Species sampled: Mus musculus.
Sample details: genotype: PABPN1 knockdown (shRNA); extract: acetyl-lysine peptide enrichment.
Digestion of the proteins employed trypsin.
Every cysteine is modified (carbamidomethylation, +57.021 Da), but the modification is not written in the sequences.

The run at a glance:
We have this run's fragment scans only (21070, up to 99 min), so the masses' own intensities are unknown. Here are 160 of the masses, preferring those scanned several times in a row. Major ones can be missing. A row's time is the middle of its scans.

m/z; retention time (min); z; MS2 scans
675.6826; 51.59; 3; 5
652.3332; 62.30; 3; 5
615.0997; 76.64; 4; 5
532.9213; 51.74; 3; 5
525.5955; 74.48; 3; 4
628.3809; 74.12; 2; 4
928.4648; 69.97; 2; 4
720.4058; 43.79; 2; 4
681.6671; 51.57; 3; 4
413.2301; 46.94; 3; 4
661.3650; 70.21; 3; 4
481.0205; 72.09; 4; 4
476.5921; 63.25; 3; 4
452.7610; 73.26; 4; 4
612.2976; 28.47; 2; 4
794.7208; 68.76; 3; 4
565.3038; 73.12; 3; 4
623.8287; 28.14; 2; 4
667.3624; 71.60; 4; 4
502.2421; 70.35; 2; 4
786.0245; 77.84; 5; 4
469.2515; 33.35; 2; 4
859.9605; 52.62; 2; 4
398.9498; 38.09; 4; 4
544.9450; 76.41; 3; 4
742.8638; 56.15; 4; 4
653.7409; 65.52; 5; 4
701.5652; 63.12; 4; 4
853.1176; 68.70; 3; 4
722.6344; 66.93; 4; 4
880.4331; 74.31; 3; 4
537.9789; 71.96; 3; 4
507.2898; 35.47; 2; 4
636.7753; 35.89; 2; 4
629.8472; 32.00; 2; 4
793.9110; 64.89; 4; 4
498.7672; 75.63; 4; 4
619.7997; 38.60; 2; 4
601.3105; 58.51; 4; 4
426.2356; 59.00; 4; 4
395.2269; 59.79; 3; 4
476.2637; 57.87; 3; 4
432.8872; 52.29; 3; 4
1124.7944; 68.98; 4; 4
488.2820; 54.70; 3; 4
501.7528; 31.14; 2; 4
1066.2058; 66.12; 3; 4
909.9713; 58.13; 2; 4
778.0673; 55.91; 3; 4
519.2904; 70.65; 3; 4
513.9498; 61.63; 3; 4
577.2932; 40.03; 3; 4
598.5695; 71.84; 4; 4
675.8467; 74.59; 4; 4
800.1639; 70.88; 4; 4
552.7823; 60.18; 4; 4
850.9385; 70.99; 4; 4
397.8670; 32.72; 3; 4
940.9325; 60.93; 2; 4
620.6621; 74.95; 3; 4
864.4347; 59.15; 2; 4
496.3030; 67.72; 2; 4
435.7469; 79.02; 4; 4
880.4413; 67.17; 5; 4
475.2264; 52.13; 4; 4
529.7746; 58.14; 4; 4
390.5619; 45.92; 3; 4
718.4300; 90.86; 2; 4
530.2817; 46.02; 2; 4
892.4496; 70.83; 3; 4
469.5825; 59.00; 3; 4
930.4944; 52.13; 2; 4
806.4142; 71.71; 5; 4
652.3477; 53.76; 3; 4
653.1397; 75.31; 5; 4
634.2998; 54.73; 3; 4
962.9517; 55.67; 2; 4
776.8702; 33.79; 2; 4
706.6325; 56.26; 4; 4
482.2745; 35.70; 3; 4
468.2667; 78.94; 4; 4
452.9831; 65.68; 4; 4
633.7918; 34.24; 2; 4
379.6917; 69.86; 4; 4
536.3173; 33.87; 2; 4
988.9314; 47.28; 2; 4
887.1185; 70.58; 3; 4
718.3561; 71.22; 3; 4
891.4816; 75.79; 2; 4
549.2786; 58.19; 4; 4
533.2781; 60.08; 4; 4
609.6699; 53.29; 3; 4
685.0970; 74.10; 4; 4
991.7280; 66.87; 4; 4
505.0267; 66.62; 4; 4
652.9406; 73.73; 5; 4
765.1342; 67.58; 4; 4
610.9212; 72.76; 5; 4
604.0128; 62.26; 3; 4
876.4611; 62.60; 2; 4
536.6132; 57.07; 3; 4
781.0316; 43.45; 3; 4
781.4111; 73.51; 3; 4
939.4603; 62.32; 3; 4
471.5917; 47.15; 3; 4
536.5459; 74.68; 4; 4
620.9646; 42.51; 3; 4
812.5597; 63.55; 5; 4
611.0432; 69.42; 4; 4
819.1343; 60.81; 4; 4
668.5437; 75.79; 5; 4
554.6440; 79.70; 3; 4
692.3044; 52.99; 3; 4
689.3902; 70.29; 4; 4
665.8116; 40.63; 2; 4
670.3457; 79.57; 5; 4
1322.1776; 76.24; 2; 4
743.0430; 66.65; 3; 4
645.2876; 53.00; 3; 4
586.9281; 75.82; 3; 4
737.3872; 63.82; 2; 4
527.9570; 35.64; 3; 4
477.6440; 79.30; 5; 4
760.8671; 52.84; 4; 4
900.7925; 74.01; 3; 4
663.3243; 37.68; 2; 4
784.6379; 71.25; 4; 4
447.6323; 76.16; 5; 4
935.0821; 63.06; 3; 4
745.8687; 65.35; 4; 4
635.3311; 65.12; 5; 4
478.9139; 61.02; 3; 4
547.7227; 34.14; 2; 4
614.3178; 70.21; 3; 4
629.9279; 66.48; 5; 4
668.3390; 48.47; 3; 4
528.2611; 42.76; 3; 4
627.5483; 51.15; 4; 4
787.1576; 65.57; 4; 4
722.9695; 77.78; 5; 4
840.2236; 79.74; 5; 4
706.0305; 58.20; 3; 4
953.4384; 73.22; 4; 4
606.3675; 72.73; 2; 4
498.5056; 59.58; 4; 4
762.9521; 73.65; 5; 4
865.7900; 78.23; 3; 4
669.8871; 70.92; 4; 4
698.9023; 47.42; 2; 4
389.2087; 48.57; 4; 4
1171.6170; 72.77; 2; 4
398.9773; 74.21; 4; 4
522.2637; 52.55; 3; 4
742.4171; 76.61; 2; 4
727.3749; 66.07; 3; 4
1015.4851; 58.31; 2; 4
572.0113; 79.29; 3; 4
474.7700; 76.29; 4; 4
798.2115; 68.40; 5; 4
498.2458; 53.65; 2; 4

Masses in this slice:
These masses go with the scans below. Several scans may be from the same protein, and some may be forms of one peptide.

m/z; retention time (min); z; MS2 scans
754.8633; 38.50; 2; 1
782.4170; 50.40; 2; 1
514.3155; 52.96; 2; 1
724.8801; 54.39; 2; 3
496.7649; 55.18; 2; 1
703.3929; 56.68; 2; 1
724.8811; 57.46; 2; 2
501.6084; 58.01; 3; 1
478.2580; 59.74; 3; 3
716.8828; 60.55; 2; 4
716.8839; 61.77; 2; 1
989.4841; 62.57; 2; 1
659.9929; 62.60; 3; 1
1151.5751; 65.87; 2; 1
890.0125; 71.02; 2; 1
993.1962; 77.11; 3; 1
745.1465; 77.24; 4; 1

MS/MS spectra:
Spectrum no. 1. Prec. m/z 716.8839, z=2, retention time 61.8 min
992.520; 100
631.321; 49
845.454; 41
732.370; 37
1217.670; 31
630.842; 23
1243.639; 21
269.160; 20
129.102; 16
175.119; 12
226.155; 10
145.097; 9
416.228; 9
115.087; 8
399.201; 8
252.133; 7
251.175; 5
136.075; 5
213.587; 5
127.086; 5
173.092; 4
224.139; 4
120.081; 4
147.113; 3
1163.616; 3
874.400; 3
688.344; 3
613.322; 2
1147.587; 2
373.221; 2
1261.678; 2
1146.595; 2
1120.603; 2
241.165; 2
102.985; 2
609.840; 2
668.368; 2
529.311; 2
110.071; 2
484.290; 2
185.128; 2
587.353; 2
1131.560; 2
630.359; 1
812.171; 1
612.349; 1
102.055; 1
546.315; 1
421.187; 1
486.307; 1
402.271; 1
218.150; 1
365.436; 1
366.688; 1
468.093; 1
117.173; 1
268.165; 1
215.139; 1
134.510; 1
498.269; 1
Best hit: TAPK[Acetyl]FLTPLMDR via the M+1 peak
Confidence in the match: 99%
From: Myosin-binding protein C, fast-type (Mybpc2, Q5XKE0)
Annotation:
992.520; 100 (y8)
631.321; 49 (y5)
845.454; 41 (y7)
732.370; 37 (y6)
1217.670; 31 (unassigned)
630.842; 23 (unassigned)
1243.639; 21 (unassigned)
269.160; 20 (unassigned)
129.102; 16 (unassigned)
175.119; 12 (y1)
226.155; 10 (unassigned)
145.097; 9 (a2)
416.228; 9 (unassigned)
115.087; 8 (unassigned)
399.201; 8 (unassigned)
252.133; 7 (b3-H2O)
251.175; 5 (unassigned)
136.075; 5 (unassigned)
213.587; 5 (unassigned)
127.086; 5 (unassigned)
173.092; 4 (b2)
224.139; 4 (unassigned)
120.081; 4 (immonium F)
147.113; 3 (unassigned)
1163.616; 3 (unassigned)
874.400; 3 (unassigned)
688.344; 3 (unassigned)
613.322; 2 (unassigned)
1147.587; 2 (unassigned)
373.221; 2 (unassigned)
1261.678; 2 (unassigned)
1146.595; 2 (unassigned)
1120.603; 2 (unassigned)
241.165; 2 (unassigned)
102.985; 2 (unassigned)
609.840; 2 (unassigned)
668.368; 2 (unassigned)
529.311; 2 (unassigned)
110.071; 2 (unassigned)
484.290; 2 (unassigned)
185.128; 2 (unassigned)
587.353; 2 (unassigned)
1131.560; 2 (unassigned)
630.359; 1 (unassigned)
812.171; 1 (unassigned)
612.349; 1 (unassigned)
102.055; 1 (unassigned)
546.315; 1 (unassigned)
421.187; 1 (y3)
486.307; 1 (unassigned)
402.271; 1 (unassigned)
218.150; 1 (unassigned)
365.436; 1 (unassigned)
366.688; 1 (y6 2+)
468.093; 1 (unassigned)
117.173; 1 (unassigned)
268.165; 1 (internal PK[Acetyl])
215.139; 1 (internal LT)
134.510; 1 (unassigned)
498.269; 1 (unassigned)

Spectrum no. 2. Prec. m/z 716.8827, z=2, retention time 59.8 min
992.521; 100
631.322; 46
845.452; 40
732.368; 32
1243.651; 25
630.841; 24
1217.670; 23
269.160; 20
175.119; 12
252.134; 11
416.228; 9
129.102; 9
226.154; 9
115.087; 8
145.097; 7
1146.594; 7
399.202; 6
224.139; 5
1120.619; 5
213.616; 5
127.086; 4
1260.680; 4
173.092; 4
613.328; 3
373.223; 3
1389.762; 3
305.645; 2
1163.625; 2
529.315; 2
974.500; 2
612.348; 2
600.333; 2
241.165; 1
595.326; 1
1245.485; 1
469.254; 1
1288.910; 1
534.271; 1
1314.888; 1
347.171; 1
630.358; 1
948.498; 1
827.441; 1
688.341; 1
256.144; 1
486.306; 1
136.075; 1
Best hit: TAPK[Acetyl]FLTPLMDR via the M+1 peak
Confidence in the match: 98%
From: Myosin-binding protein C, fast-type (Mybpc2, Q5XKE0)
Annotation:
992.521; 100 (y8)
631.322; 46 (y5)
845.452; 40 (y7)
732.368; 32 (y6)
1243.651; 25 (unassigned)
630.841; 24 (unassigned)
1217.670; 23 (unassigned)
269.160; 20 (unassigned)
175.119; 12 (y1)
252.134; 11 (b3-H2O)
416.228; 9 (unassigned)
129.102; 9 (unassigned)
226.154; 9 (unassigned)
115.087; 8 (unassigned)
145.097; 7 (a2)
1146.594; 7 (unassigned)
399.202; 6 (unassigned)
224.139; 5 (unassigned)
1120.619; 5 (unassigned)
213.616; 5 (unassigned)
127.086; 4 (unassigned)
1260.680; 4 (unassigned)
173.092; 4 (b2)
613.328; 3 (unassigned)
373.223; 3 (unassigned)
1389.762; 3 (unassigned)
305.645; 2 (unassigned)
1163.625; 2 (unassigned)
529.315; 2 (unassigned)
974.500; 2 (unassigned)
612.348; 2 (unassigned)
600.333; 2 (unassigned)
241.165; 1 (unassigned)
595.326; 1 (unassigned)
1245.485; 1 (unassigned)
469.254; 1 (unassigned)
1288.910; 1 (unassigned)
534.271; 1 (y4)
1314.888; 1 (unassigned)
347.171; 1 (unassigned)
630.358; 1 (unassigned)
948.498; 1 (unassigned)
827.441; 1 (y7-H2O)
688.341; 1 (unassigned)
256.144; 1 (unassigned)
486.306; 1 (unassigned)
136.075; 1 (unassigned)

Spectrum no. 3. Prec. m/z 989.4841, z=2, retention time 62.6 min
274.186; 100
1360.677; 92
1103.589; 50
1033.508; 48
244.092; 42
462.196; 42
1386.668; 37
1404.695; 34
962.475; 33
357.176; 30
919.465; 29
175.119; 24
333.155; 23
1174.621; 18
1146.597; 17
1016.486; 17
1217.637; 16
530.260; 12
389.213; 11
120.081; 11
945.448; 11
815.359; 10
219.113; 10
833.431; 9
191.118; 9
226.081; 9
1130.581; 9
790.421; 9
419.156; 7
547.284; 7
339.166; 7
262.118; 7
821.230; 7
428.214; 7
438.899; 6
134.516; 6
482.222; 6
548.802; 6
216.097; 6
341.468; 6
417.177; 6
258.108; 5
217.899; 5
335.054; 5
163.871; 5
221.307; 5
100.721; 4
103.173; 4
Best hit: AFNELGEALAECK[Carbamyl]LDVR
Confidence in the match: 80%
From: Myosin-binding protein C, fast-type (Mybpc2, Q5XKE0), if the peptide is right
Annotation:
274.186; 100 (y2)
1360.677; 92 (unassigned)
1103.589; 50 (unassigned)
1033.508; 48 (y8)
244.092; 42 (internal NE)
462.196; 42 (b4)
1386.668; 37 (y12-NH3)
1404.695; 34 (unassigned)
962.475; 33 (y7)
357.176; 30 (internal NEL)
919.465; 29 (unassigned)
175.119; 24 (y1)
333.155; 23 (b3)
1174.621; 18 (unassigned)
1146.597; 17 (y9)
1016.486; 17 (unassigned)
1217.637; 16 (y10)
530.260; 12 (unassigned)
389.213; 11 (y3)
120.081; 11 (immonium F)
945.448; 11 (y7-NH3)
815.359; 10 (b8-NH3)
219.113; 10 (b2)
833.431; 9 (y6)
191.118; 9 (a2)
226.081; 9 (internal NE-H2O)
1130.581; 9 (unassigned)
790.421; 9 (unassigned)
419.156; 7 (unassigned)
547.284; 7 (unassigned)
339.166; 7 (internal NEL-H2O)
262.118; 7 (internal FN)
821.230; 7 (unassigned)
428.214; 7 (unassigned)
438.899; 6 (unassigned)
134.516; 6 (unassigned)
482.222; 6 (unassigned)
548.802; 6 (unassigned)
216.097; 6 (internal NE-CO)
341.468; 6 (unassigned)
417.177; 6 (unassigned)
258.108; 5 (internal GEA)
217.899; 5 (unassigned)
335.054; 5 (unassigned)
163.871; 5 (unassigned)
221.307; 5 (unassigned)
100.721; 4 (unassigned)
103.173; 4 (unassigned)

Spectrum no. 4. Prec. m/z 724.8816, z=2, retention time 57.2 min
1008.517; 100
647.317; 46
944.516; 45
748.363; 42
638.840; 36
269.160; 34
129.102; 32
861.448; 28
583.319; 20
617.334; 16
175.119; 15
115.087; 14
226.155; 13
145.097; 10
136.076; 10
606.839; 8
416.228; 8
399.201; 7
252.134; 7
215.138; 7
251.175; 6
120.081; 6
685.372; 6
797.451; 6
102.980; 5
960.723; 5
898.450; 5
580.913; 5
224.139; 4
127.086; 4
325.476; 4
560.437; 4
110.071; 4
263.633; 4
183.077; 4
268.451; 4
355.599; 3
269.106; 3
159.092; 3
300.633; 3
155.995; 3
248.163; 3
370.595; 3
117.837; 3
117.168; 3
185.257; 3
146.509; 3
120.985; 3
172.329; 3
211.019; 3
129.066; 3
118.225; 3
Best hit: TAPK[Acetyl]FLTPLM[Oxidation]DR via the M+1 peak
Confidence in the match: 60%
Also possible: TAPK[Acetyl]FLTP[Oxidation]LMDR via the M+1 peak (10%)
Positional isomers that this scan does not fully resolve.
From: Myosin-binding protein C, fast-type (Mybpc2, Q5XKE0), if the peptide is right
Annotation (top candidate):
1008.517; 100 (y8)
647.317; 46 (y5)
944.516; 45 (y8-CH4SO)
748.363; 42 (y6)
638.840; 36 (unassigned)
269.160; 34 (unassigned)
129.102; 32 (unassigned)
861.448; 28 (y7)
583.319; 20 (y5-CH4SO)
617.334; 16 (unassigned)
175.119; 15 (y1)
115.087; 14 (unassigned)
226.155; 13 (unassigned)
145.097; 10 (a2)
136.076; 10 (unassigned)
606.839; 8 (unassigned)
416.228; 8 (unassigned)
399.201; 7 (unassigned)
252.134; 7 (b3-H2O)
215.138; 7 (internal LT)
251.175; 6 (unassigned)
120.081; 6 (immonium F)
685.372; 6 (unassigned)
797.451; 6 (y7-CH4SO)
102.980; 5 (unassigned)
960.723; 5 (unassigned)
898.450; 5 (unassigned)
580.913; 5 (unassigned)
224.139; 4 (unassigned)
127.086; 4 (unassigned)
325.476; 4 (unassigned)
560.437; 4 (unassigned)
110.071; 4 (unassigned)
263.633; 4 (unassigned)
183.077; 4 (unassigned)
268.451; 4 (unassigned)
355.599; 3 (unassigned)
269.106; 3 (unassigned)
159.092; 3 (unassigned)
300.633; 3 (unassigned)
155.995; 3 (unassigned)
248.163; 3 (unassigned)
370.595; 3 (unassigned)
117.837; 3 (unassigned)
117.168; 3 (unassigned)
185.257; 3 (unassigned)
146.509; 3 (unassigned)
120.985; 3 (unassigned)
172.329; 3 (unassigned)
211.019; 3 (unassigned)
129.066; 3 (unassigned)
118.225; 3 (unassigned)

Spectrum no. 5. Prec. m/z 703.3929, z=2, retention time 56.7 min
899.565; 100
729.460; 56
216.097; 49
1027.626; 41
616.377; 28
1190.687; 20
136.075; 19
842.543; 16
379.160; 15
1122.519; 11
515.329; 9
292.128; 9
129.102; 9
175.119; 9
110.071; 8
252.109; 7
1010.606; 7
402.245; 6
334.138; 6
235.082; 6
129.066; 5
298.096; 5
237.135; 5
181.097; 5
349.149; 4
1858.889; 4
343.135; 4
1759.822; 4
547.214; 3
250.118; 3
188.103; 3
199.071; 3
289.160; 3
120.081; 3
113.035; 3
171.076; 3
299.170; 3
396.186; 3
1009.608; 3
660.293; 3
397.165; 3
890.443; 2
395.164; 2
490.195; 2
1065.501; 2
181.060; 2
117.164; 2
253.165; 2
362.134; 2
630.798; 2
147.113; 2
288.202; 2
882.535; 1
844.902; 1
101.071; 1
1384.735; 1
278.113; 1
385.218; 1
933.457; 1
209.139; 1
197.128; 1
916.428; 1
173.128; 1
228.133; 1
Best hit: TNYQGILTLNIR
Confidence in the match: 99%
From: Myosin-binding protein C, fast-type (Mybpc2, Q5XKE0)
Annotation:
899.565; 100 (y8)
729.460; 56 (y6)
216.097; 49 (b2)
1027.626; 41 (y9)
616.377; 28 (y5)
1190.687; 20 (y10)
136.075; 19 (immonium Y)
842.543; 16 (y7)
379.160; 15 (b3)
1122.519; 11 (unassigned)
515.329; 9 (y4)
292.128; 9 (internal YQ)
129.102; 9 (unassigned)
175.119; 9 (y1)
110.071; 8 (unassigned)
252.109; 7 (unassigned)
1010.606; 7 (y9-NH3)
402.245; 6 (y3)
334.138; 6 (unassigned)
235.082; 6 (unassigned)
129.066; 5 (unassigned)
298.096; 5 (unassigned)
237.135; 5 (unassigned)
181.097; 5 (unassigned)
349.149; 4 (internal YQG)
1858.889; 4 (unassigned)
343.135; 4 (unassigned)
1759.822; 4 (unassigned)
547.214; 3 (b5-NH3)
250.118; 3 (internal NY-CO)
188.103; 3 (a2)
199.071; 3 (b2-NH3)
289.160; 3 (unassigned)
120.081; 3 (unassigned)
113.035; 3 (unassigned)
171.076; 3 (unassigned)
299.170; 3 (internal QGI)
396.186; 3 (unassigned)
1009.608; 3 (y9-H2O)
660.293; 3 (b6-NH3)
397.165; 3 (unassigned)
890.443; 2 (unassigned)
395.164; 2 (unassigned)
490.195; 2 (b4-NH3)
1065.501; 2 (unassigned)
181.060; 2 (unassigned)
117.164; 2 (unassigned)
253.165; 2 (unassigned)
362.134; 2 (b3-NH3)
630.798; 2 (unassigned)
147.113; 2 (unassigned)
288.202; 2 (y2)
882.535; 1 (y8-NH3)
844.902; 1 (unassigned)
101.071; 1 (immonium Q)
1384.735; 1 (unassigned)
278.113; 1 (internal NY)
385.218; 1 (y3-NH3)
933.457; 1 (unassigned)
209.139; 1 (unassigned)
197.128; 1 (unassigned)
916.428; 1 (unassigned)
173.128; 1 (unassigned)
228.133; 1 (internal LN)

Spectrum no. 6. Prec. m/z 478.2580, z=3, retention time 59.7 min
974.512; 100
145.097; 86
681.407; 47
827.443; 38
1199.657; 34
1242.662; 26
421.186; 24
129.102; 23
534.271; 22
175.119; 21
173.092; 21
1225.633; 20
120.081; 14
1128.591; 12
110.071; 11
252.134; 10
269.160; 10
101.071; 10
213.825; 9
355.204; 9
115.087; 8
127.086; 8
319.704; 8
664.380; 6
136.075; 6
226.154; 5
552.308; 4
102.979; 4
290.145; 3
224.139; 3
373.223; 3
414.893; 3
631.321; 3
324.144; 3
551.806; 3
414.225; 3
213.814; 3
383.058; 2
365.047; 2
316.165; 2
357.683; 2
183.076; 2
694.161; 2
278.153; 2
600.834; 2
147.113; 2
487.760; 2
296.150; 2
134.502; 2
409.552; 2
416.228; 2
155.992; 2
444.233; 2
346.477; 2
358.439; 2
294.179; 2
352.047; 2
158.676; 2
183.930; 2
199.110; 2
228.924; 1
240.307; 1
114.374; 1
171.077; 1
Best hit: TAPK[Acetyl]FLTPLMDR via the M+1 peak
Confidence in the match: 98%
From: Myosin-binding protein C, fast-type (Mybpc2, Q5XKE0)
Annotation:
974.512; 100 (y8-H2O)
145.097; 86 (a2)
681.407; 47 (unassigned)
827.443; 38 (y7-H2O)
1199.657; 34 (unassigned)
1242.662; 26 (y10-NH3)
421.186; 24 (y3)
129.102; 23 (unassigned)
534.271; 22 (y4)
175.119; 21 (y1)
173.092; 21 (b2)
1225.633; 20 (unassigned)
120.081; 14 (immonium F)
1128.591; 12 (unassigned)
110.071; 11 (unassigned)
252.134; 10 (b3-H2O)
269.160; 10 (unassigned)
101.071; 10 (unassigned)
213.825; 9 (unassigned)
355.204; 9 (unassigned)
115.087; 8 (unassigned)
127.086; 8 (unassigned)
319.704; 8 (unassigned)
664.380; 6 (unassigned)
136.075; 6 (unassigned)
226.154; 5 (unassigned)
552.308; 4 (unassigned)
102.979; 4 (unassigned)
290.145; 3 (y2)
224.139; 3 (unassigned)
373.223; 3 (unassigned)
414.893; 3 (unassigned)
631.321; 3 (y5)
324.144; 3 (unassigned)
551.806; 3 (unassigned)
414.225; 3 (y7-H2O 2+)
213.814; 3 (unassigned)
383.058; 2 (unassigned)
365.047; 2 (unassigned)
316.165; 2 (y5 2+)
357.683; 2 (y6-H2O 2+)
183.076; 2 (unassigned)
694.161; 2 (unassigned)
278.153; 2 (unassigned)
600.834; 2 (unassigned)
147.113; 2 (unassigned)
487.760; 2 (y8-H2O 2+)
296.150; 2 (unassigned)
134.502; 2 (unassigned)
409.552; 2 (unassigned)
416.228; 2 (unassigned)
155.992; 2 (unassigned)
444.233; 2 (unassigned)
346.477; 2 (unassigned)
358.439; 2 (unassigned)
294.179; 2 (unassigned)
352.047; 2 (unassigned)
158.676; 2 (unassigned)
183.930; 2 (unassigned)
199.110; 2 (internal TP)
228.924; 1 (unassigned)
240.307; 1 (unassigned)
114.374; 1 (unassigned)
171.077; 1 (unassigned)

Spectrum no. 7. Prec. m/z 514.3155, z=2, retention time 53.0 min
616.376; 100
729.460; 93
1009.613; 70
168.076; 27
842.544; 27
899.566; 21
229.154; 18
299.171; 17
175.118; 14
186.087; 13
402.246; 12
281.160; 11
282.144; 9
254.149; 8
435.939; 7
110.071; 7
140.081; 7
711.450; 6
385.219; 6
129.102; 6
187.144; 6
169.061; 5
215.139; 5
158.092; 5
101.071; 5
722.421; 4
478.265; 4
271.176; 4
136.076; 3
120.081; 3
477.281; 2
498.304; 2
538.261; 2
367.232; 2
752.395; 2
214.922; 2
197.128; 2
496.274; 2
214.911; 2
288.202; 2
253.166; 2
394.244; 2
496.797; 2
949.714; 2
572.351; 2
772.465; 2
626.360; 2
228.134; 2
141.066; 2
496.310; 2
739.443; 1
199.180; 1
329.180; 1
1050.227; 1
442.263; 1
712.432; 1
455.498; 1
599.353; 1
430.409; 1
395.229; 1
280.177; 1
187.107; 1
Compared with scan 5, the neutral mass is about 378.15 Da lighter. Shared peaks include scan 5's y1, y2, y3, y5, y6, y7 and y8.
Best hit: QGILTLNIR
Confidence in the match: 99%
From: Myosin-binding protein C, fast-type (Mybpc2, Q5XKE0)
Annotation:
616.376; 100 (y5)
729.460; 93 (y6)
1009.613; 70 (unassigned)
168.076; 27 (b2-H2O)
842.544; 27 (y7)
899.566; 21 (y8)
229.154; 18 (unassigned)
299.171; 17 (b3)
175.118; 14 (y1)
186.087; 13 (b2)
402.246; 12 (y3)
281.160; 11 (b3-H2O)
282.144; 9 (b3-NH3)
254.149; 8 (unassigned)
435.939; 7 (unassigned)
110.071; 7 (unassigned)
140.081; 7 (unassigned)
711.450; 6 (y6-H2O)
385.219; 6 (y3-NH3)
129.102; 6 (unassigned)
187.144; 6 (internal LT-CO)
169.061; 5 (b2-NH3)
215.139; 5 (internal LT)
158.092; 5 (a2)
101.071; 5 (a1)
722.421; 4 (b7-H2O)
478.265; 4 (unassigned)
271.176; 4 (a3)
136.076; 3 (unassigned)
120.081; 3 (unassigned)
477.281; 2 (unassigned)
498.304; 2 (y4-NH3)
538.261; 2 (unassigned)
367.232; 2 (unassigned)
752.395; 2 (unassigned)
214.922; 2 (unassigned)
197.128; 2 (internal LT-H2O)
496.274; 2 (b5-NH3)
214.911; 2 (unassigned)
288.202; 2 (y2)
253.166; 2 (unassigned)
394.244; 2 (b4-H2O)
496.797; 2 (unassigned)
949.714; 2 (unassigned)
572.351; 2 (unassigned)
772.465; 2 (unassigned)
626.360; 2 (unassigned)
228.134; 2 (internal LN)
141.066; 2 (unassigned)
496.310; 2 (unassigned)
739.443; 1 (unassigned)
199.180; 1 (unassigned)
329.180; 1 (internal TLN)
1050.227; 1 (unassigned)
442.263; 1 (internal LTLN)
712.432; 1 (y6-NH3)
455.498; 1 (unassigned)
599.353; 1 (y5-NH3)
430.409; 1 (unassigned)
395.229; 1 (b4-NH3)
280.177; 1 (unassigned)
187.107; 1 (unassigned)

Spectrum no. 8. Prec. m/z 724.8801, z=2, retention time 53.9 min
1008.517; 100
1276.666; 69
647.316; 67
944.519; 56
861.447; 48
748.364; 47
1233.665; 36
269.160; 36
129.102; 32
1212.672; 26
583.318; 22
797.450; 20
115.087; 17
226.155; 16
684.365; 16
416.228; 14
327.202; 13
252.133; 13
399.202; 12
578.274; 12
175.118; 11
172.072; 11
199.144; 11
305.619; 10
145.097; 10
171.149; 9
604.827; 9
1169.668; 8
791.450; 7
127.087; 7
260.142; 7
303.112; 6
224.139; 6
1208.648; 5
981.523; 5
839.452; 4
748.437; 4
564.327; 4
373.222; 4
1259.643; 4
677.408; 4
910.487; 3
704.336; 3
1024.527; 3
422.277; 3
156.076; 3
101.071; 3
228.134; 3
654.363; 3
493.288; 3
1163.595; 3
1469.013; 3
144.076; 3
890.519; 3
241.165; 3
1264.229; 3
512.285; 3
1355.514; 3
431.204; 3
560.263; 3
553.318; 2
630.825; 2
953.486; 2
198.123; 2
Best hit: TAPK[Acetyl]FLTPLM[Oxidation]DR via the M+1 peak
Confidence in the match: 50%
Also possible: TAPK[Acetyl]FLTP[Oxidation]LMDR via the M+1 peak (5%)
Positional isomers that this scan does not fully resolve.
From: Myosin-binding protein C, fast-type (Mybpc2, Q5XKE0), if the peptide is right
Annotation (top candidate):
1008.517; 100 (y8)
1276.666; 69 (unassigned)
647.316; 67 (y5)
944.519; 56 (y8-CH4SO)
861.447; 48 (y7)
748.364; 47 (y6)
1233.665; 36 (unassigned)
269.160; 36 (unassigned)
129.102; 32 (unassigned)
1212.672; 26 (unassigned)
583.318; 22 (y5-CH4SO)
797.450; 20 (y7-CH4SO)
115.087; 17 (unassigned)
226.155; 16 (unassigned)
684.365; 16 (y6-CH4SO)
416.228; 14 (unassigned)
327.202; 13 (unassigned)
252.133; 13 (b3-H2O)
399.202; 12 (unassigned)
578.274; 12 (unassigned)
175.118; 11 (y1)
172.072; 11 (unassigned)
199.144; 11 (unassigned)
305.619; 10 (unassigned)
145.097; 10 (a2)
171.149; 9 (unassigned)
604.827; 9 (unassigned)
1169.668; 8 (unassigned)
791.450; 7 (unassigned)
127.087; 7 (unassigned)
260.142; 7 (unassigned)
303.112; 6 (unassigned)
224.139; 6 (unassigned)
1208.648; 5 (unassigned)
981.523; 5 (unassigned)
839.452; 4 (unassigned)
748.437; 4 (unassigned)
564.327; 4 (unassigned)
373.222; 4 (unassigned)
1259.643; 4 (unassigned)
677.408; 4 (unassigned)
910.487; 3 (unassigned)
704.336; 3 (unassigned)
1024.527; 3 (unassigned)
422.277; 3 (unassigned)
156.076; 3 (unassigned)
101.071; 3 (unassigned)
228.134; 3 (unassigned)
654.363; 3 (unassigned)
493.288; 3 (unassigned)
1163.595; 3 (unassigned)
1469.013; 3 (unassigned)
144.076; 3 (unassigned)
890.519; 3 (unassigned)
241.165; 3 (unassigned)
1264.229; 3 (unassigned)
512.285; 3 (unassigned)
1355.514; 3 (unassigned)
431.204; 3 (unassigned)
560.263; 3 (unassigned)
553.318; 2 (unassigned)
630.825; 2 (unassigned)
953.486; 2 (unassigned)
198.123; 2 (unassigned)

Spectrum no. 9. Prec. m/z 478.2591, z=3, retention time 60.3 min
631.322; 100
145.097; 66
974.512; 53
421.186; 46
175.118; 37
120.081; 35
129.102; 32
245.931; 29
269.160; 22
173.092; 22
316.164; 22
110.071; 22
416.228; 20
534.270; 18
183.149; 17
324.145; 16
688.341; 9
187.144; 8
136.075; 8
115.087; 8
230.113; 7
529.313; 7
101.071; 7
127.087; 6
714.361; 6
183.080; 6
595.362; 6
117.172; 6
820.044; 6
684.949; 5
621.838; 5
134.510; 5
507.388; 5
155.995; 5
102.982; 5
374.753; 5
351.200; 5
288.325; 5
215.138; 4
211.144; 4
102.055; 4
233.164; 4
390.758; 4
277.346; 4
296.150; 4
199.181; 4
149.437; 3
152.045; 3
Best hit: TAPK[Acetyl]FLTPLMDR via the M+1 peak
Confidence in the match: 80%
From: Myosin-binding protein C, fast-type (Mybpc2, Q5XKE0), if the peptide is right
Annotation:
631.322; 100 (y5)
145.097; 66 (a2)
974.512; 53 (y8-H2O)
421.186; 46 (y3)
175.118; 37 (y1)
120.081; 35 (immonium F)
129.102; 32 (unassigned)
245.931; 29 (unassigned)
269.160; 22 (unassigned)
173.092; 22 (b2)
316.164; 22 (y5 2+)
110.071; 22 (unassigned)
416.228; 20 (unassigned)
534.270; 18 (y4)
183.149; 17 (internal PL-CO)
324.145; 16 (unassigned)
688.341; 9 (unassigned)
187.144; 8 (internal LT-CO)
136.075; 8 (unassigned)
115.087; 8 (unassigned)
230.113; 7 (unassigned)
529.313; 7 (unassigned)
101.071; 7 (unassigned)
127.087; 6 (unassigned)
714.361; 6 (y6-H2O)
183.080; 6 (unassigned)
595.362; 6 (unassigned)
117.172; 6 (unassigned)
820.044; 6 (unassigned)
684.949; 5 (unassigned)
621.838; 5 (unassigned)
134.510; 5 (unassigned)
507.388; 5 (unassigned)
155.995; 5 (unassigned)
102.982; 5 (unassigned)
374.753; 5 (unassigned)
351.200; 5 (unassigned)
288.325; 5 (unassigned)
215.138; 4 (internal LT)
211.144; 4 (internal PL)
102.055; 4 (unassigned)
233.164; 4 (unassigned)
390.758; 4 (unassigned)
277.346; 4 (unassigned)
296.150; 4 (unassigned)
199.181; 4 (unassigned)
149.437; 3 (unassigned)
152.045; 3 (unassigned)

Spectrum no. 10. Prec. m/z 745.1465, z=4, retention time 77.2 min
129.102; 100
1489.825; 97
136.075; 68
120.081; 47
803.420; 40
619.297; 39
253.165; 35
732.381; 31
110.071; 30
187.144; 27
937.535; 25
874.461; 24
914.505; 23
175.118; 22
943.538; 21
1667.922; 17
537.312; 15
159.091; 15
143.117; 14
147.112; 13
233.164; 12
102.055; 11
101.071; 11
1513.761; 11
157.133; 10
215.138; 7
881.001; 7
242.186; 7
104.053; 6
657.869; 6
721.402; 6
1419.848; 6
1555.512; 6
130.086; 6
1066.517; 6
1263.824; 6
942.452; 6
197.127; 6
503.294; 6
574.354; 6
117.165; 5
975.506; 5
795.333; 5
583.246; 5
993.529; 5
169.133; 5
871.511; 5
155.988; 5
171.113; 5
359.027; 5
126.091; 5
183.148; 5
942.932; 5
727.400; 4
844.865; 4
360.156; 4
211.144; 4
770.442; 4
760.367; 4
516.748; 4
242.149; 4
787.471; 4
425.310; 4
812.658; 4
Best hit: TAPK[Acetyl]FLTPLMDRVVVAGYTAALNCAVR via the M+1 peak
Confidence in the match: 60%
From: Myosin-binding protein C, fast-type (Mybpc2, Q5XKE0), if the peptide is right
Annotation:
129.102; 100 (unassigned)
1489.825; 97 (unassigned)
136.075; 68 (immonium Y)
120.081; 47 (immonium F)
803.420; 40 (y7)
619.297; 39 (y5)
253.165; 35 (unassigned)
732.381; 31 (y6)
110.071; 30 (unassigned)
187.144; 27 (unassigned)
937.535; 25 (unassigned)
874.461; 24 (y8)
914.505; 23 (unassigned)
175.118; 22 (y1)
943.538; 21 (unassigned)
1667.922; 17 (unassigned)
537.312; 15 (unassigned)
159.091; 15 (unassigned)
143.117; 14 (immonium K(ac))
147.112; 13 (unassigned)
233.164; 12 (unassigned)
102.055; 11 (unassigned)
101.071; 11 (unassigned)
1513.761; 11 (unassigned)
157.133; 10 (unassigned)
215.138; 7 (unassigned)
881.001; 7 (unassigned)
242.186; 7 (unassigned)
104.053; 6 (immonium M)
657.869; 6 (unassigned)
721.402; 6 (unassigned)
1419.848; 6 (unassigned)
1555.512; 6 (unassigned)
130.086; 6 (unassigned)
1066.517; 6 (unassigned)
1263.824; 6 (unassigned)
942.452; 6 (unassigned)
197.127; 6 (unassigned)
503.294; 6 (unassigned)
574.354; 6 (unassigned)
117.165; 5 (unassigned)
975.506; 5 (y9)
795.333; 5 (unassigned)
583.246; 5 (unassigned)
993.529; 5 (unassigned)
169.133; 5 (unassigned)
871.511; 5 (unassigned)
155.988; 5 (unassigned)
171.113; 5 (unassigned)
359.027; 5 (unassigned)
126.091; 5 (immonium K(ac)-NH3)
183.148; 5 (unassigned)
942.932; 5 (unassigned)
727.400; 4 (unassigned)
844.865; 4 (unassigned)
360.156; 4 (internal LMD)
211.144; 4 (unassigned)
770.442; 4 (unassigned)
760.367; 4 (unassigned)
516.748; 4 (unassigned)
242.149; 4 (a3)
787.471; 4 (unassigned)
425.310; 4 (unassigned)
812.658; 4 (unassigned)

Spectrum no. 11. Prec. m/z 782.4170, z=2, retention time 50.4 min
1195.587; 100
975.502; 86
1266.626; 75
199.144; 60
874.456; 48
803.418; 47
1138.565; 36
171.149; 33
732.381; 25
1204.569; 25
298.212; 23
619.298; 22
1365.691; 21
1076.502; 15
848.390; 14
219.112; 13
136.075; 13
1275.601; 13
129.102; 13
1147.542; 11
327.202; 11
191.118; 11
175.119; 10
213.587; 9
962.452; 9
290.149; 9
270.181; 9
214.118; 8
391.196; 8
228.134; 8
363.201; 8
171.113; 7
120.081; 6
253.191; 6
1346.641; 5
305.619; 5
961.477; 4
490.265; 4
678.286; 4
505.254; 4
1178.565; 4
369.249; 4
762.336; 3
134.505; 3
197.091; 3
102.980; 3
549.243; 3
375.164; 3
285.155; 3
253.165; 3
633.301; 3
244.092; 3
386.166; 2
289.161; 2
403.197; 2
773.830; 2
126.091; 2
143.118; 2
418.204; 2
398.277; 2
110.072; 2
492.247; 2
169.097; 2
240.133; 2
Best hit: VVVAGYTAALNCAVR
Confidence in the match: 99%
From: Myosin-binding protein C, fast-type (Mybpc2, Q5XKE0)
Annotation:
1195.587; 100 (y11)
975.502; 86 (y9)
1266.626; 75 (y12)
199.144; 60 (b2)
874.456; 48 (y8)
803.418; 47 (y7)
1138.565; 36 (y10)
171.149; 33 (a2)
732.381; 25 (y6)
1204.569; 25 (unassigned)
298.212; 23 (b3)
619.298; 22 (y5)
1365.691; 21 (y13)
1076.502; 15 (unassigned)
848.390; 14 (unassigned)
219.112; 13 (unassigned)
136.075; 13 (immonium Y)
1275.601; 13 (unassigned)
129.102; 13 (unassigned)
1147.542; 11 (unassigned)
327.202; 11 (internal VVAG)
191.118; 11 (unassigned)
175.119; 10 (y1)
213.587; 9 (unassigned)
962.452; 9 (unassigned)
290.149; 9 (unassigned)
270.181; 9 (internal VVA)
214.118; 8 (unassigned)
391.196; 8 (internal VAGY)
228.134; 8 (internal LN)
363.201; 8 (unassigned)
171.113; 7 (internal VA)
120.081; 6 (unassigned)
253.191; 6 (unassigned)
1346.641; 5 (unassigned)
305.619; 5 (unassigned)
961.477; 4 (unassigned)
490.265; 4 (unassigned)
678.286; 4 (unassigned)
505.254; 4 (y4)
1178.565; 4 (y11-NH3)
369.249; 4 (b4)
762.336; 3 (unassigned)
134.505; 3 (unassigned)
197.091; 3 (unassigned)
102.980; 3 (unassigned)
549.243; 3 (unassigned)
375.164; 3 (unassigned)
285.155; 3 (unassigned)
253.165; 3 (unassigned)
633.301; 3 (unassigned)
244.092; 3 (unassigned)
386.166; 2 (unassigned)
289.161; 2 (unassigned)
403.197; 2 (unassigned)
773.830; 2 (unassigned)
126.091; 2 (unassigned)
143.118; 2 (internal VA-CO)
418.204; 2 (unassigned)
398.277; 2 (unassigned)
110.072; 2 (unassigned)
492.247; 2 (unassigned)
169.097; 2 (unassigned)
240.133; 2 (unassigned)

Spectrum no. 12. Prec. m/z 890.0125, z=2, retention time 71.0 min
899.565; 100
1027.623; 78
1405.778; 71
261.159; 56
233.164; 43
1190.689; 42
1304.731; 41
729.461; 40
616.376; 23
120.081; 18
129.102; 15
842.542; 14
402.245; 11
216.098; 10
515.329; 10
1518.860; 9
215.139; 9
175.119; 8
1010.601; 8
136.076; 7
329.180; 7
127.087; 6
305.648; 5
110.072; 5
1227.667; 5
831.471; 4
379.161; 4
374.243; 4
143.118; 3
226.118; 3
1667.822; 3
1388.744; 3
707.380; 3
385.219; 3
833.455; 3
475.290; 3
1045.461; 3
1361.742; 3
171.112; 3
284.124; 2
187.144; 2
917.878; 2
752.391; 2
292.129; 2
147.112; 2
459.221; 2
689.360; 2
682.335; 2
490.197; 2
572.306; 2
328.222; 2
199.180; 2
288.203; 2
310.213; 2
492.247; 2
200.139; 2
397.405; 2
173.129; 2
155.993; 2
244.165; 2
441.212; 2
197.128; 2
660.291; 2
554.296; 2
Relative to scan 5, this peptide measures about 373.24 Da heavier. The peaks in common include that scan's y3, y4, y5, y6, y7, y8, y9 and y10. Moved by the same mass: scan 5's b3 to 752.39 (b6 here).
Best hit: FLITNYQGILTLNIR
Confidence in the match: 99%
From: Myosin-binding protein C, fast-type (Mybpc2, Q5XKE0)
Annotation:
899.565; 100 (y8)
1027.623; 78 (y9)
1405.778; 71 (y12)
261.159; 56 (b2)
233.164; 43 (a2)
1190.689; 42 (y10)
1304.731; 41 (y11)
729.461; 40 (y6)
616.376; 23 (y5)
120.081; 18 (immonium F)
129.102; 15 (unassigned)
842.542; 14 (y7)
402.245; 11 (y3)
216.098; 10 (internal TN)
515.329; 10 (y4)
1518.860; 9 (y13)
215.139; 9 (internal IT)
175.119; 8 (y1)
1010.601; 8 (y9-NH3)
136.076; 7 (immonium Y)
329.180; 7 (internal ITN)
127.087; 6 (unassigned)
305.648; 5 (unassigned)
110.072; 5 (unassigned)
1227.667; 5 (unassigned)
831.471; 4 (unassigned)
379.161; 4 (internal TNY)
374.243; 4 (b3)
143.118; 3 (internal GI-CO)
226.118; 3 (unassigned)
1667.822; 3 (unassigned)
1388.744; 3 (y12-NH3)
707.380; 3 (unassigned)
385.219; 3 (y3-NH3)
833.455; 3 (unassigned)
475.290; 3 (b4)
1045.461; 3 (unassigned)
1361.742; 3 (unassigned)
171.112; 3 (internal GI)
284.124; 2 (unassigned)
187.144; 2 (internal IT-CO)
917.878; 2 (unassigned)
752.391; 2 (b6)
292.129; 2 (internal YQ)
147.112; 2 (unassigned)
459.221; 2 (unassigned)
689.360; 2 (unassigned)
682.335; 2 (unassigned)
490.197; 2 (unassigned)
572.306; 2 (b5-NH3)
328.222; 2 (internal LIT)
199.180; 2 (unassigned)
288.203; 2 (y2)
310.213; 2 (internal LIT-H2O)
492.247; 2 (internal ITNY)
200.139; 2 (unassigned)
397.405; 2 (unassigned)
173.129; 2 (unassigned)
155.993; 2 (unassigned)
244.165; 2 (unassigned)
441.212; 2 (unassigned)
197.128; 2 (internal IT-H2O)
660.291; 2 (unassigned)
554.296; 2 (unassigned)

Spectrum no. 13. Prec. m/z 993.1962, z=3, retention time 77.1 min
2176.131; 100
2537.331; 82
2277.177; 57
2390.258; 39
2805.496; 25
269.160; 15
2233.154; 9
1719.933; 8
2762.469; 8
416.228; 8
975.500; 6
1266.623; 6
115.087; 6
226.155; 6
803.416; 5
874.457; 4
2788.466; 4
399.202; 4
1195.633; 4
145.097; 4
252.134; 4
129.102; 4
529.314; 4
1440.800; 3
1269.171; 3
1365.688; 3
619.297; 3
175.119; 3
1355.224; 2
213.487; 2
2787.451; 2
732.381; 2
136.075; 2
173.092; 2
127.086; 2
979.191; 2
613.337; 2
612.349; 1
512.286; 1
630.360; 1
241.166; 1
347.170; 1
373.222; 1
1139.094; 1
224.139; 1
Best hit: TAPK[Acetyl]FLTPLMDRVVVAGYTAALNCAVR via the M+1 peak
Confidence in the match: 99%
From: Myosin-binding protein C, fast-type (Mybpc2, Q5XKE0)
Annotation:
2176.131; 100 (y20)
2537.331; 82 (y23)
2277.177; 57 (y21)
2390.258; 39 (y22)
2805.496; 25 (unassigned)
269.160; 15 (unassigned)
2233.154; 9 (unassigned)
1719.933; 8 (y16)
2762.469; 8 (unassigned)
416.228; 8 (unassigned)
975.500; 6 (y9)
1266.623; 6 (y12)
115.087; 6 (unassigned)
226.155; 6 (unassigned)
803.416; 5 (y7)
874.457; 4 (y8)
2788.466; 4 (y25-NH3 13C)
399.202; 4 (unassigned)
1195.633; 4 (y22 2+)
145.097; 4 (a2)
252.134; 4 (b3-H2O)
129.102; 4 (unassigned)
529.314; 4 (unassigned)
1440.800; 3 (unassigned)
1269.171; 3 (y23 2+)
1365.688; 3 (y13)
619.297; 3 (y5)
175.119; 3 (y1)
1355.224; 2 (unassigned)
213.487; 2 (unassigned)
2787.451; 2 (y25-NH3)
732.381; 2 (y6)
136.075; 2 (immonium Y)
173.092; 2 (b2)
127.086; 2 (unassigned)
979.191; 2 (unassigned)
613.337; 2 (unassigned)
612.349; 1 (unassigned)
512.286; 1 (unassigned)
630.360; 1 (unassigned)
241.166; 1 (unassigned)
347.170; 1 (unassigned)
373.222; 1 (unassigned)
1139.094; 1 (y21 2+)
224.139; 1 (unassigned)

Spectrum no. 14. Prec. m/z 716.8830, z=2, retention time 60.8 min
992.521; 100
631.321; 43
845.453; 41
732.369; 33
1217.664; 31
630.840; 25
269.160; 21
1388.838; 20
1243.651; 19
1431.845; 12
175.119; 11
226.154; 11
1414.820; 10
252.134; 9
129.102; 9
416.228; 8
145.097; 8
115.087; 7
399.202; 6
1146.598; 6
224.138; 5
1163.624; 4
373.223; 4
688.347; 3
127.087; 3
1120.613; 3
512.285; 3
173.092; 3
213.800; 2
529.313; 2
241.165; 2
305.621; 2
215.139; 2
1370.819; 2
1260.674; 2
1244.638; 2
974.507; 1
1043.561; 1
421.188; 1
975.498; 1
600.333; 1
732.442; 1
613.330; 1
Best hit: TAPK[Carbamyl]FLTPLMDR
Confidence in the match: 90%
From: Myosin-binding protein C, fast-type (Mybpc2, Q5XKE0)
Annotation:
992.521; 100 (y8)
631.321; 43 (y5)
845.453; 41 (y7)
732.369; 33 (y6)
1217.664; 31 (unassigned)
630.840; 25 (y10 2+)
269.160; 21 (internal PK[Carbamyl])
1388.838; 20 (unassigned)
1243.651; 19 (y10-NH3)
1431.845; 12 (unassigned)
175.119; 11 (y1)
226.154; 11 (unassigned)
1414.820; 10 (unassigned)
252.134; 9 (b3-H2O)
129.102; 9 (unassigned)
416.228; 8 (internal PK[Carbamyl]F)
145.097; 8 (a2)
115.087; 7 (unassigned)
399.202; 6 (unassigned)
1146.598; 6 (y9-NH3)
224.138; 5 (unassigned)
1163.624; 4 (y9)
373.223; 4 (unassigned)
688.347; 3 (unassigned)
127.087; 3 (unassigned)
1120.613; 3 (unassigned)
512.285; 3 (unassigned)
173.092; 3 (b2)
213.800; 2 (unassigned)
529.313; 2 (internal PK[Carbamyl]FL)
241.165; 2 (internal PK[Carbamyl]-CO)
305.621; 2 (unassigned)
215.139; 2 (internal LT)
1370.819; 2 (unassigned)
1260.674; 2 (y10)
1244.638; 2 (unassigned)
974.507; 1 (y8-H2O)
1043.561; 1 (unassigned)
421.188; 1 (y3)
975.498; 1 (y8-NH3)
600.333; 1 (unassigned)
732.442; 1 (unassigned)
613.330; 1 (unassigned)

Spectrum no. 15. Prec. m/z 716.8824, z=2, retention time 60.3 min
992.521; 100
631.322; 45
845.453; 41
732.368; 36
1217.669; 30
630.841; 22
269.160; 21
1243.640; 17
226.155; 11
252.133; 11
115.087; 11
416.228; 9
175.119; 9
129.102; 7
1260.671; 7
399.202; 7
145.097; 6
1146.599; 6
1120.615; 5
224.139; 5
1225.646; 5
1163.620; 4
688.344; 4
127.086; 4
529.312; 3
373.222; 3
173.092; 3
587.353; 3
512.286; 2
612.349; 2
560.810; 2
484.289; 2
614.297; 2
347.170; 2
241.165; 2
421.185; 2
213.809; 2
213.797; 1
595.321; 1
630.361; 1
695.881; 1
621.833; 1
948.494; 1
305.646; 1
Same precursor as scan 14 and at about the same time. Recurring here: scan 14's y3, y5, y6, y7, y8, y9, y10 and y10 2+.
Best hit: TAPK[Carbamyl]FLTPLMDR
Confidence in the match: 90%
From: Myosin-binding protein C, fast-type (Mybpc2, Q5XKE0)
Annotation:
992.521; 100 (y8)
631.322; 45 (y5)
845.453; 41 (y7)
732.368; 36 (y6)
1217.669; 30 (unassigned)
630.841; 22 (y10 2+)
269.160; 21 (internal PK[Carbamyl])
1243.640; 17 (y10-NH3)
226.155; 11 (unassigned)
252.133; 11 (b3-H2O)
115.087; 11 (unassigned)
416.228; 9 (internal PK[Carbamyl]F)
175.119; 9 (y1)
129.102; 7 (unassigned)
1260.671; 7 (y10)
399.202; 7 (unassigned)
145.097; 6 (a2)
1146.599; 6 (y9-NH3)
1120.615; 5 (unassigned)
224.139; 5 (unassigned)
1225.646; 5 (unassigned)
1163.620; 4 (y9)
688.344; 4 (unassigned)
127.086; 4 (unassigned)
529.312; 3 (internal PK[Carbamyl]FL)
373.222; 3 (unassigned)
173.092; 3 (b2)
587.353; 3 (unassigned)
512.286; 2 (unassigned)
612.349; 2 (unassigned)
560.810; 2 (unassigned)
484.289; 2 (unassigned)
614.297; 2 (y5-NH3)
347.170; 2 (unassigned)
241.165; 2 (internal PK[Carbamyl]-CO)
421.185; 2 (y3)
213.809; 2 (unassigned)
213.797; 1 (unassigned)
595.321; 1 (unassigned)
630.361; 1 (internal PK[Carbamyl]FLT)
695.881; 1 (unassigned)
621.833; 1 (y10-H2O 2+)
948.494; 1 (unassigned)
305.646; 1 (unassigned)

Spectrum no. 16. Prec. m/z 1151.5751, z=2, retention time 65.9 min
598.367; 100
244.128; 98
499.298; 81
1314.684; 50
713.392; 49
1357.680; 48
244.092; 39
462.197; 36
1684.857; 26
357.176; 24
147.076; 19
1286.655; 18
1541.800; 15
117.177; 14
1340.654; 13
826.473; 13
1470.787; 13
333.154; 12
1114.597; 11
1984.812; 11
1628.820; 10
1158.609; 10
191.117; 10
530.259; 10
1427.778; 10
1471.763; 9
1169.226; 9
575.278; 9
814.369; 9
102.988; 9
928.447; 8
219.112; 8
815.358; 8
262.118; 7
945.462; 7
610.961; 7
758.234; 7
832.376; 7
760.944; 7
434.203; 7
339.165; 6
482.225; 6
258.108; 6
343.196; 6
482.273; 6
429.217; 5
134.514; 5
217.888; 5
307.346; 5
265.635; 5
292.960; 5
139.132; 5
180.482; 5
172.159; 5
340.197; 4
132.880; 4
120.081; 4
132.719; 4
Best hit: AFNELGEALAECK[Carbamyl]LDVRVPQ
Confidence in the match: 85%
From: Myosin-binding protein C, fast-type (Mybpc2, Q5XKE0)
Annotation:
598.367; 100 (y5)
244.128; 98 (y2)
499.298; 81 (y4)
1314.684; 50 (unassigned)
713.392; 49 (y6)
1357.680; 48 (y11)
244.092; 39 (internal NE)
462.197; 36 (b4)
1684.857; 26 (unassigned)
357.176; 24 (internal NEL)
147.076; 19 (y1)
1286.655; 18 (y10)
1541.800; 15 (y13)
117.177; 14 (unassigned)
1340.654; 13 (y11-NH3)
826.473; 13 (y7)
1470.787; 13 (y12)
333.154; 12 (b3)
1114.597; 11 (unassigned)
1984.812; 11 (unassigned)
1628.820; 10 (unassigned)
1158.609; 10 (unassigned)
191.117; 10 (a2)
530.259; 10 (unassigned)
1427.778; 10 (unassigned)
1471.763; 9 (unassigned)
1169.226; 9 (unassigned)
575.278; 9 (b5)
814.369; 9 (b8-H2O)
102.988; 9 (unassigned)
928.447; 8 (b9-NH3)
219.112; 8 (b2)
815.358; 8 (b8-NH3)
262.118; 7 (internal FN)
945.462; 7 (b9)
610.961; 7 (unassigned)
758.234; 7 (unassigned)
832.376; 7 (b8)
760.944; 7 (unassigned)
434.203; 7 (a4)
339.165; 6 (internal NEL-H2O)
482.225; 6 (unassigned)
258.108; 6 (internal GEA)
343.196; 6 (y3)
482.273; 6 (y4-NH3)
429.217; 5 (unassigned)
134.514; 5 (unassigned)
217.888; 5 (unassigned)
307.346; 5 (unassigned)
265.635; 5 (unassigned)
292.960; 5 (unassigned)
139.132; 5 (unassigned)
180.482; 5 (unassigned)
172.159; 5 (unassigned)
340.197; 4 (unassigned)
132.880; 4 (unassigned)
120.081; 4 (immonium F)
132.719; 4 (unassigned)

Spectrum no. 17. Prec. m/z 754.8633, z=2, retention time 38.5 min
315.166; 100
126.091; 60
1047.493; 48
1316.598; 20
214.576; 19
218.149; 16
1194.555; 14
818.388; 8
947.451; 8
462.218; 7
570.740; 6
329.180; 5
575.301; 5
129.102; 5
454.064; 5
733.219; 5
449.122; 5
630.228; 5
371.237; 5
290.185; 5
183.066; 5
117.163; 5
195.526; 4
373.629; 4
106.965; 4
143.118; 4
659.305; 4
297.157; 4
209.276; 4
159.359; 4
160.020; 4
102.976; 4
Best hit: SGK[Acetyl]FTQQDIDEAK
Confidence in the match: 90%
From: Presequence protease, mitochondrial (Pitrm1, Q8K411)
Annotation:
315.166; 100 (b3)
126.091; 60 (immonium K(ac)-NH3)
1047.493; 48 (unassigned)
1316.598; 20 (unassigned)
214.576; 19 (unassigned)
218.149; 16 (y2)
1194.555; 14 (y10)
818.388; 8 (y7)
947.451; 8 (unassigned)
462.218; 7 (y4)
570.740; 6 (unassigned)
329.180; 5 (y3-H2O)
575.301; 5 (y5)
129.102; 5 (y1-H2O)
454.064; 5 (unassigned)
733.219; 5 (unassigned)
449.122; 5 (unassigned)
630.228; 5 (unassigned)
371.237; 5 (unassigned)
290.185; 5 (unassigned)
183.066; 5 (unassigned)
117.163; 5 (unassigned)
195.526; 4 (unassigned)
373.629; 4 (unassigned)
106.965; 4 (unassigned)
143.118; 4 (immonium K(ac))
659.305; 4 (unassigned)
297.157; 4 (b3-H2O)
209.276; 4 (unassigned)
159.359; 4 (unassigned)
160.020; 4 (unassigned)
102.976; 4 (unassigned)

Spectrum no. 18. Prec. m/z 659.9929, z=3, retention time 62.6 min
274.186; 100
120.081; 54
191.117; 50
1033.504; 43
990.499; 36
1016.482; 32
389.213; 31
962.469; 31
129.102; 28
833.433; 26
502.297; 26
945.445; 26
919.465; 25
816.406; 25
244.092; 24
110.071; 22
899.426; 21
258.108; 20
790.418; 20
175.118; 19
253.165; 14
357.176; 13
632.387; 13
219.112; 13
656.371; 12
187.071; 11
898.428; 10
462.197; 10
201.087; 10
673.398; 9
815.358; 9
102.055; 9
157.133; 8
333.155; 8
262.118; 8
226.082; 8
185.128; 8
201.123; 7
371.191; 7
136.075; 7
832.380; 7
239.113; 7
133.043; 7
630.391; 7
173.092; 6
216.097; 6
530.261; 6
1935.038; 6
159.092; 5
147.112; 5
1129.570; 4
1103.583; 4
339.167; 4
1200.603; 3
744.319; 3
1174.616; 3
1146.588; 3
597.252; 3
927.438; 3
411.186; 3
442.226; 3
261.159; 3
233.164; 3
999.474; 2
Relative to scan 16, this peptide measures about 324.18 Da lighter. The peaks in common include scan 16's b2, b3, b4 and b8. Shifted by that mass: that scan's y4 to 175.12 (y1 here), y5 to 274.19 (y2 here), y6 to 389.21 (y3 here), y7 to 502.30 (y4 here), y10 to 962.47 (y7 here).
Best hit: AFNELGEALAECK[Carbamyl]LDVR
Confidence in the match: 90%
From: Myosin-binding protein C, fast-type (Mybpc2, Q5XKE0)
Annotation:
274.186; 100 (y2)
120.081; 54 (immonium F)
191.117; 50 (a2)
1033.504; 43 (y8)
990.499; 36 (unassigned)
1016.482; 32 (y8-NH3)
389.213; 31 (y3)
962.469; 31 (y7)
129.102; 28 (unassigned)
833.433; 26 (y6)
502.297; 26 (y4)
945.445; 26 (y7-NH3)
919.465; 25 (unassigned)
816.406; 25 (y6-NH3)
244.092; 24 (internal NE)
110.071; 22 (unassigned)
899.426; 21 (unassigned)
258.108; 20 (internal GEA)
790.418; 20 (unassigned)
175.118; 19 (y1)
253.165; 14 (unassigned)
357.176; 13 (internal NEL)
632.387; 13 (unassigned)
219.112; 13 (b2)
656.371; 12 (y5-NH3)
187.071; 11 (internal GE)
898.428; 10 (unassigned)
462.197; 10 (b4)
201.087; 10 (internal EA)
673.398; 9 (y5)
815.358; 9 (b8-NH3)
102.055; 9 (immonium E)
157.133; 8 (internal AL-CO)
333.155; 8 (b3)
262.118; 8 (internal FN)
226.082; 8 (internal NE-H2O)
185.128; 8 (internal AL)
201.123; 7 (unassigned)
371.191; 7 (internal LGEA)
136.075; 7 (unassigned)
832.380; 7 (b8)
239.113; 7 (unassigned)
133.043; 7 (immonium C(cam))
630.391; 7 (unassigned)
173.092; 6 (internal EA-CO)
216.097; 6 (internal NE-CO)
530.261; 6 (unassigned)
1935.038; 6 (unassigned)
159.092; 5 (unassigned)
147.112; 5 (unassigned)
1129.570; 4 (y9-NH3)
1103.583; 4 (unassigned)
339.167; 4 (internal NEL-H2O)
1200.603; 3 (y10-NH3)
744.319; 3 (b7-NH3)
1174.616; 3 (unassigned)
1146.588; 3 (y9)
597.252; 3 (unassigned)
927.438; 3 (unassigned)
411.186; 3 (unassigned)
442.226; 3 (unassigned)
261.159; 3 (unassigned)
233.164; 3 (unassigned)
999.474; 2 (b10-NH3)

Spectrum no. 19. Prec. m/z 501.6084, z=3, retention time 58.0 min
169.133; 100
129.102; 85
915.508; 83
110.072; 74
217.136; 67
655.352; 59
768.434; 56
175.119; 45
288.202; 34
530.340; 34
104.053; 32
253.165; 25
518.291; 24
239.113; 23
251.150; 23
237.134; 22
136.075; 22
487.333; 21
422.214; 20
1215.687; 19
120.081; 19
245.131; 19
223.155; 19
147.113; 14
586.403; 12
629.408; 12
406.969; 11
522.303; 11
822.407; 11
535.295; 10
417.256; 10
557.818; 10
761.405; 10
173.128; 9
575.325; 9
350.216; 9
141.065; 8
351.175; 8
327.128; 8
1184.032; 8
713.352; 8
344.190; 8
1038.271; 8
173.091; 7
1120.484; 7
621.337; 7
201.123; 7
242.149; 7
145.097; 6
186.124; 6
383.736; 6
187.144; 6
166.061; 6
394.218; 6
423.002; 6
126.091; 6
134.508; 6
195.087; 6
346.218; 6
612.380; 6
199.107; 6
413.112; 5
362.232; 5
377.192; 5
Best hit: LMTAK[Acetyl]FLHTEIR via the M+1 peak
Confidence in the match: 98%
From: Presequence protease, mitochondrial (Pitrm1, Q8K411)
Annotation:
169.133; 100 (unassigned)
129.102; 85 (unassigned)
915.508; 83 (y7)
110.072; 74 (immonium H)
217.136; 67 (a2)
655.352; 59 (y5)
768.434; 56 (y6)
175.119; 45 (y1)
288.202; 34 (y2)
530.340; 34 (unassigned)
104.053; 32 (immonium M)
253.165; 25 (unassigned)
518.291; 24 (y4)
239.113; 23 (internal HT)
251.150; 23 (internal LH)
237.134; 22 (unassigned)
136.075; 22 (unassigned)
487.333; 21 (unassigned)
422.214; 20 (unassigned)
1215.687; 19 (unassigned)
120.081; 19 (immonium F)
245.131; 19 (b2)
223.155; 19 (internal LH-CO)
147.113; 14 (unassigned)
586.403; 12 (unassigned)
629.408; 12 (unassigned)
406.969; 11 (unassigned)
522.303; 11 (unassigned)
822.407; 11 (unassigned)
535.295; 10 (unassigned)
417.256; 10 (unassigned)
557.818; 10 (unassigned)
761.405; 10 (unassigned)
173.128; 9 (unassigned)
575.325; 9 (unassigned)
350.216; 9 (unassigned)
141.065; 8 (unassigned)
351.175; 8 (unassigned)
327.128; 8 (unassigned)
1184.032; 8 (unassigned)
713.352; 8 (unassigned)
344.190; 8 (unassigned)
1038.271; 8 (unassigned)
173.091; 7 (internal TA)
1120.484; 7 (unassigned)
621.337; 7 (unassigned)
201.123; 7 (unassigned)
242.149; 7 (internal AK[Acetyl])
145.097; 6 (internal TA-CO)
186.124; 6 (unassigned)
383.736; 6 (unassigned)
187.144; 6 (unassigned)
166.061; 6 (unassigned)
394.218; 6 (unassigned)
423.002; 6 (unassigned)
126.091; 6 (immonium K(ac)-NH3)
134.508; 6 (unassigned)
195.087; 6 (unassigned)
346.218; 6 (unassigned)
612.380; 6 (unassigned)
199.107; 6 (unassigned)
413.112; 5 (unassigned)
362.232; 5 (unassigned)
377.192; 5 (unassigned)

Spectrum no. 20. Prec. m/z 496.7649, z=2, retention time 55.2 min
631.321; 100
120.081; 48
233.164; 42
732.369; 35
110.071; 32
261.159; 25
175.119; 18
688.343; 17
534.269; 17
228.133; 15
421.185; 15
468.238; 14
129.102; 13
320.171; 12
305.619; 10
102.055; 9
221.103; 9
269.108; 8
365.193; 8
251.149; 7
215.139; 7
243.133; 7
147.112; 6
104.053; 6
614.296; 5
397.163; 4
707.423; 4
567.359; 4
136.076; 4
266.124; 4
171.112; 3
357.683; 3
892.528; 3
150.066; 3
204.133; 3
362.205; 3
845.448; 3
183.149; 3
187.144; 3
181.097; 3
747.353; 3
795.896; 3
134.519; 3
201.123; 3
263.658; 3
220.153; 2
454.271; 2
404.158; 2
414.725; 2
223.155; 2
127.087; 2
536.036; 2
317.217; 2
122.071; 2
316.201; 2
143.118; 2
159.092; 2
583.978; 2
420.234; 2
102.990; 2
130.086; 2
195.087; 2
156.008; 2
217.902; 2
Relative to scan 15, this peptide measures about 440.23 Da lighter. Recurring here: scan 15's y1, y3, y5, y6 and y7.
Best hit: FLTPLMDR
Confidence in the match: 99%
From: Myosin-binding protein C, fast-type (Mybpc2, Q5XKE0)
Annotation:
631.321; 100 (y5)
120.081; 48 (immonium F)
233.164; 42 (a2)
732.369; 35 (y6)
110.071; 32 (unassigned)
261.159; 25 (b2)
175.119; 18 (y1)
688.343; 17 (unassigned)
534.269; 17 (y4)
228.133; 15 (unassigned)
421.185; 15 (y3)
468.238; 14 (unassigned)
129.102; 13 (unassigned)
320.171; 12 (unassigned)
305.619; 10 (unassigned)
102.055; 9 (unassigned)
221.103; 9 (unassigned)
269.108; 8 (unassigned)
365.193; 8 (unassigned)
251.149; 7 (unassigned)
215.139; 7 (internal LT)
243.133; 7 (unassigned)
147.112; 6 (unassigned)
104.053; 6 (immonium M)
614.296; 5 (y5-NH3)
397.163; 4 (unassigned)
707.423; 4 (unassigned)
567.359; 4 (unassigned)
136.076; 4 (unassigned)
266.124; 4 (unassigned)
171.112; 3 (unassigned)
357.683; 3 (y6-H2O 2+)
892.528; 3 (unassigned)
150.066; 3 (unassigned)
204.133; 3 (unassigned)
362.205; 3 (b3)
845.448; 3 (y7)
183.149; 3 (unassigned)
187.144; 3 (internal LT-CO)
181.097; 3 (unassigned)
747.353; 3 (unassigned)
795.896; 3 (unassigned)
134.519; 3 (unassigned)
201.123; 3 (unassigned)
263.658; 3 (unassigned)
220.153; 2 (unassigned)
454.271; 2 (unassigned)
404.158; 2 (y3-NH3)
414.725; 2 (unassigned)
223.155; 2 (unassigned)
127.087; 2 (unassigned)
536.036; 2 (unassigned)
317.217; 2 (unassigned)
122.071; 2 (unassigned)
316.201; 2 (unassigned)
143.118; 2 (unassigned)
159.092; 2 (unassigned)
583.978; 2 (unassigned)
420.234; 2 (unassigned)
102.990; 2 (unassigned)
130.086; 2 (unassigned)
195.087; 2 (unassigned)
156.008; 2 (unassigned)
217.902; 2 (unassigned)

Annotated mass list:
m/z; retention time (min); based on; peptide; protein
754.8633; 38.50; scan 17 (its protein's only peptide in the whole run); SGK[Acetyl]FTQQDIDEAK; Pitrm1 (rests on one peptide)
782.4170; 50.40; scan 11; VVVAGYTAALNCAVR; Mybpc2
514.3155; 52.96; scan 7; QGILTLNIR; Mybpc2
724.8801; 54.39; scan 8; TAPK[Acetyl]FLTPLM[Oxidation]DR via the M+1 peak (only a guess); Mybpc2, if the peptide is right
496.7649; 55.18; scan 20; FLTPLMDR; Mybpc2
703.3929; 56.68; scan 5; TNYQGILTLNIR; Mybpc2
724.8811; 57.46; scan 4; TAPK[Acetyl]FLTPLM[Oxidation]DR via the M+1 peak (uncertain); Mybpc2, if the peptide is right
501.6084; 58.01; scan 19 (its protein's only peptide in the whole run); LMTAK[Acetyl]FLHTEIR via the M+1 peak; Pitrm1 (rests on one peptide)
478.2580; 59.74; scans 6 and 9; TAPK[Acetyl]FLTPLMDR via the M+1 peak; Mybpc2
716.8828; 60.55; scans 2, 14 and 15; TAPK[Acetyl]FLTPLMDR via the M+1 peak; Mybpc2
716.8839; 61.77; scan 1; TAPK[Acetyl]FLTPLMDR via the M+1 peak; Mybpc2
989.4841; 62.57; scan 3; AFNELGEALAECK[Carbamyl]LDVR (uncertain); Mybpc2, if the peptide is right
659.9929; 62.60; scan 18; AFNELGEALAECK[Carbamyl]LDVR; Mybpc2
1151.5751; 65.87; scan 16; AFNELGEALAECK[Carbamyl]LDVRVPQ; Mybpc2
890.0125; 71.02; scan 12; FLITNYQGILTLNIR; Mybpc2
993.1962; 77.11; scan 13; TAPK[Acetyl]FLTPLMDRVVVAGYTAALNCAVR via the M+1 peak; Mybpc2
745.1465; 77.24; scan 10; TAPK[Acetyl]FLTPLMDRVVVAGYTAALNCAVR via the M+1 peak (uncertain); Mybpc2, if the peptide is right

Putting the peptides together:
- Scans 1, 2, 5, 6, 7, 11, 12, 13, 14, 15, 16, 18 and 20: 9 peptides of Myosin-binding protein C, fast-type (Mybpc2, Q5XKE0). These scans cover residues 1041-1067, 1089-1103 and 1117-1136 of its 1136 residues. Scans 3, 4, 8, 9 and 10 may belong here too.
- Scans 17 and 19: 2 peptides of Presequence protease, mitochondrial (Pitrm1, Q8K411). These scans cover residues 888-899 and 943-955 of its 1036 residues.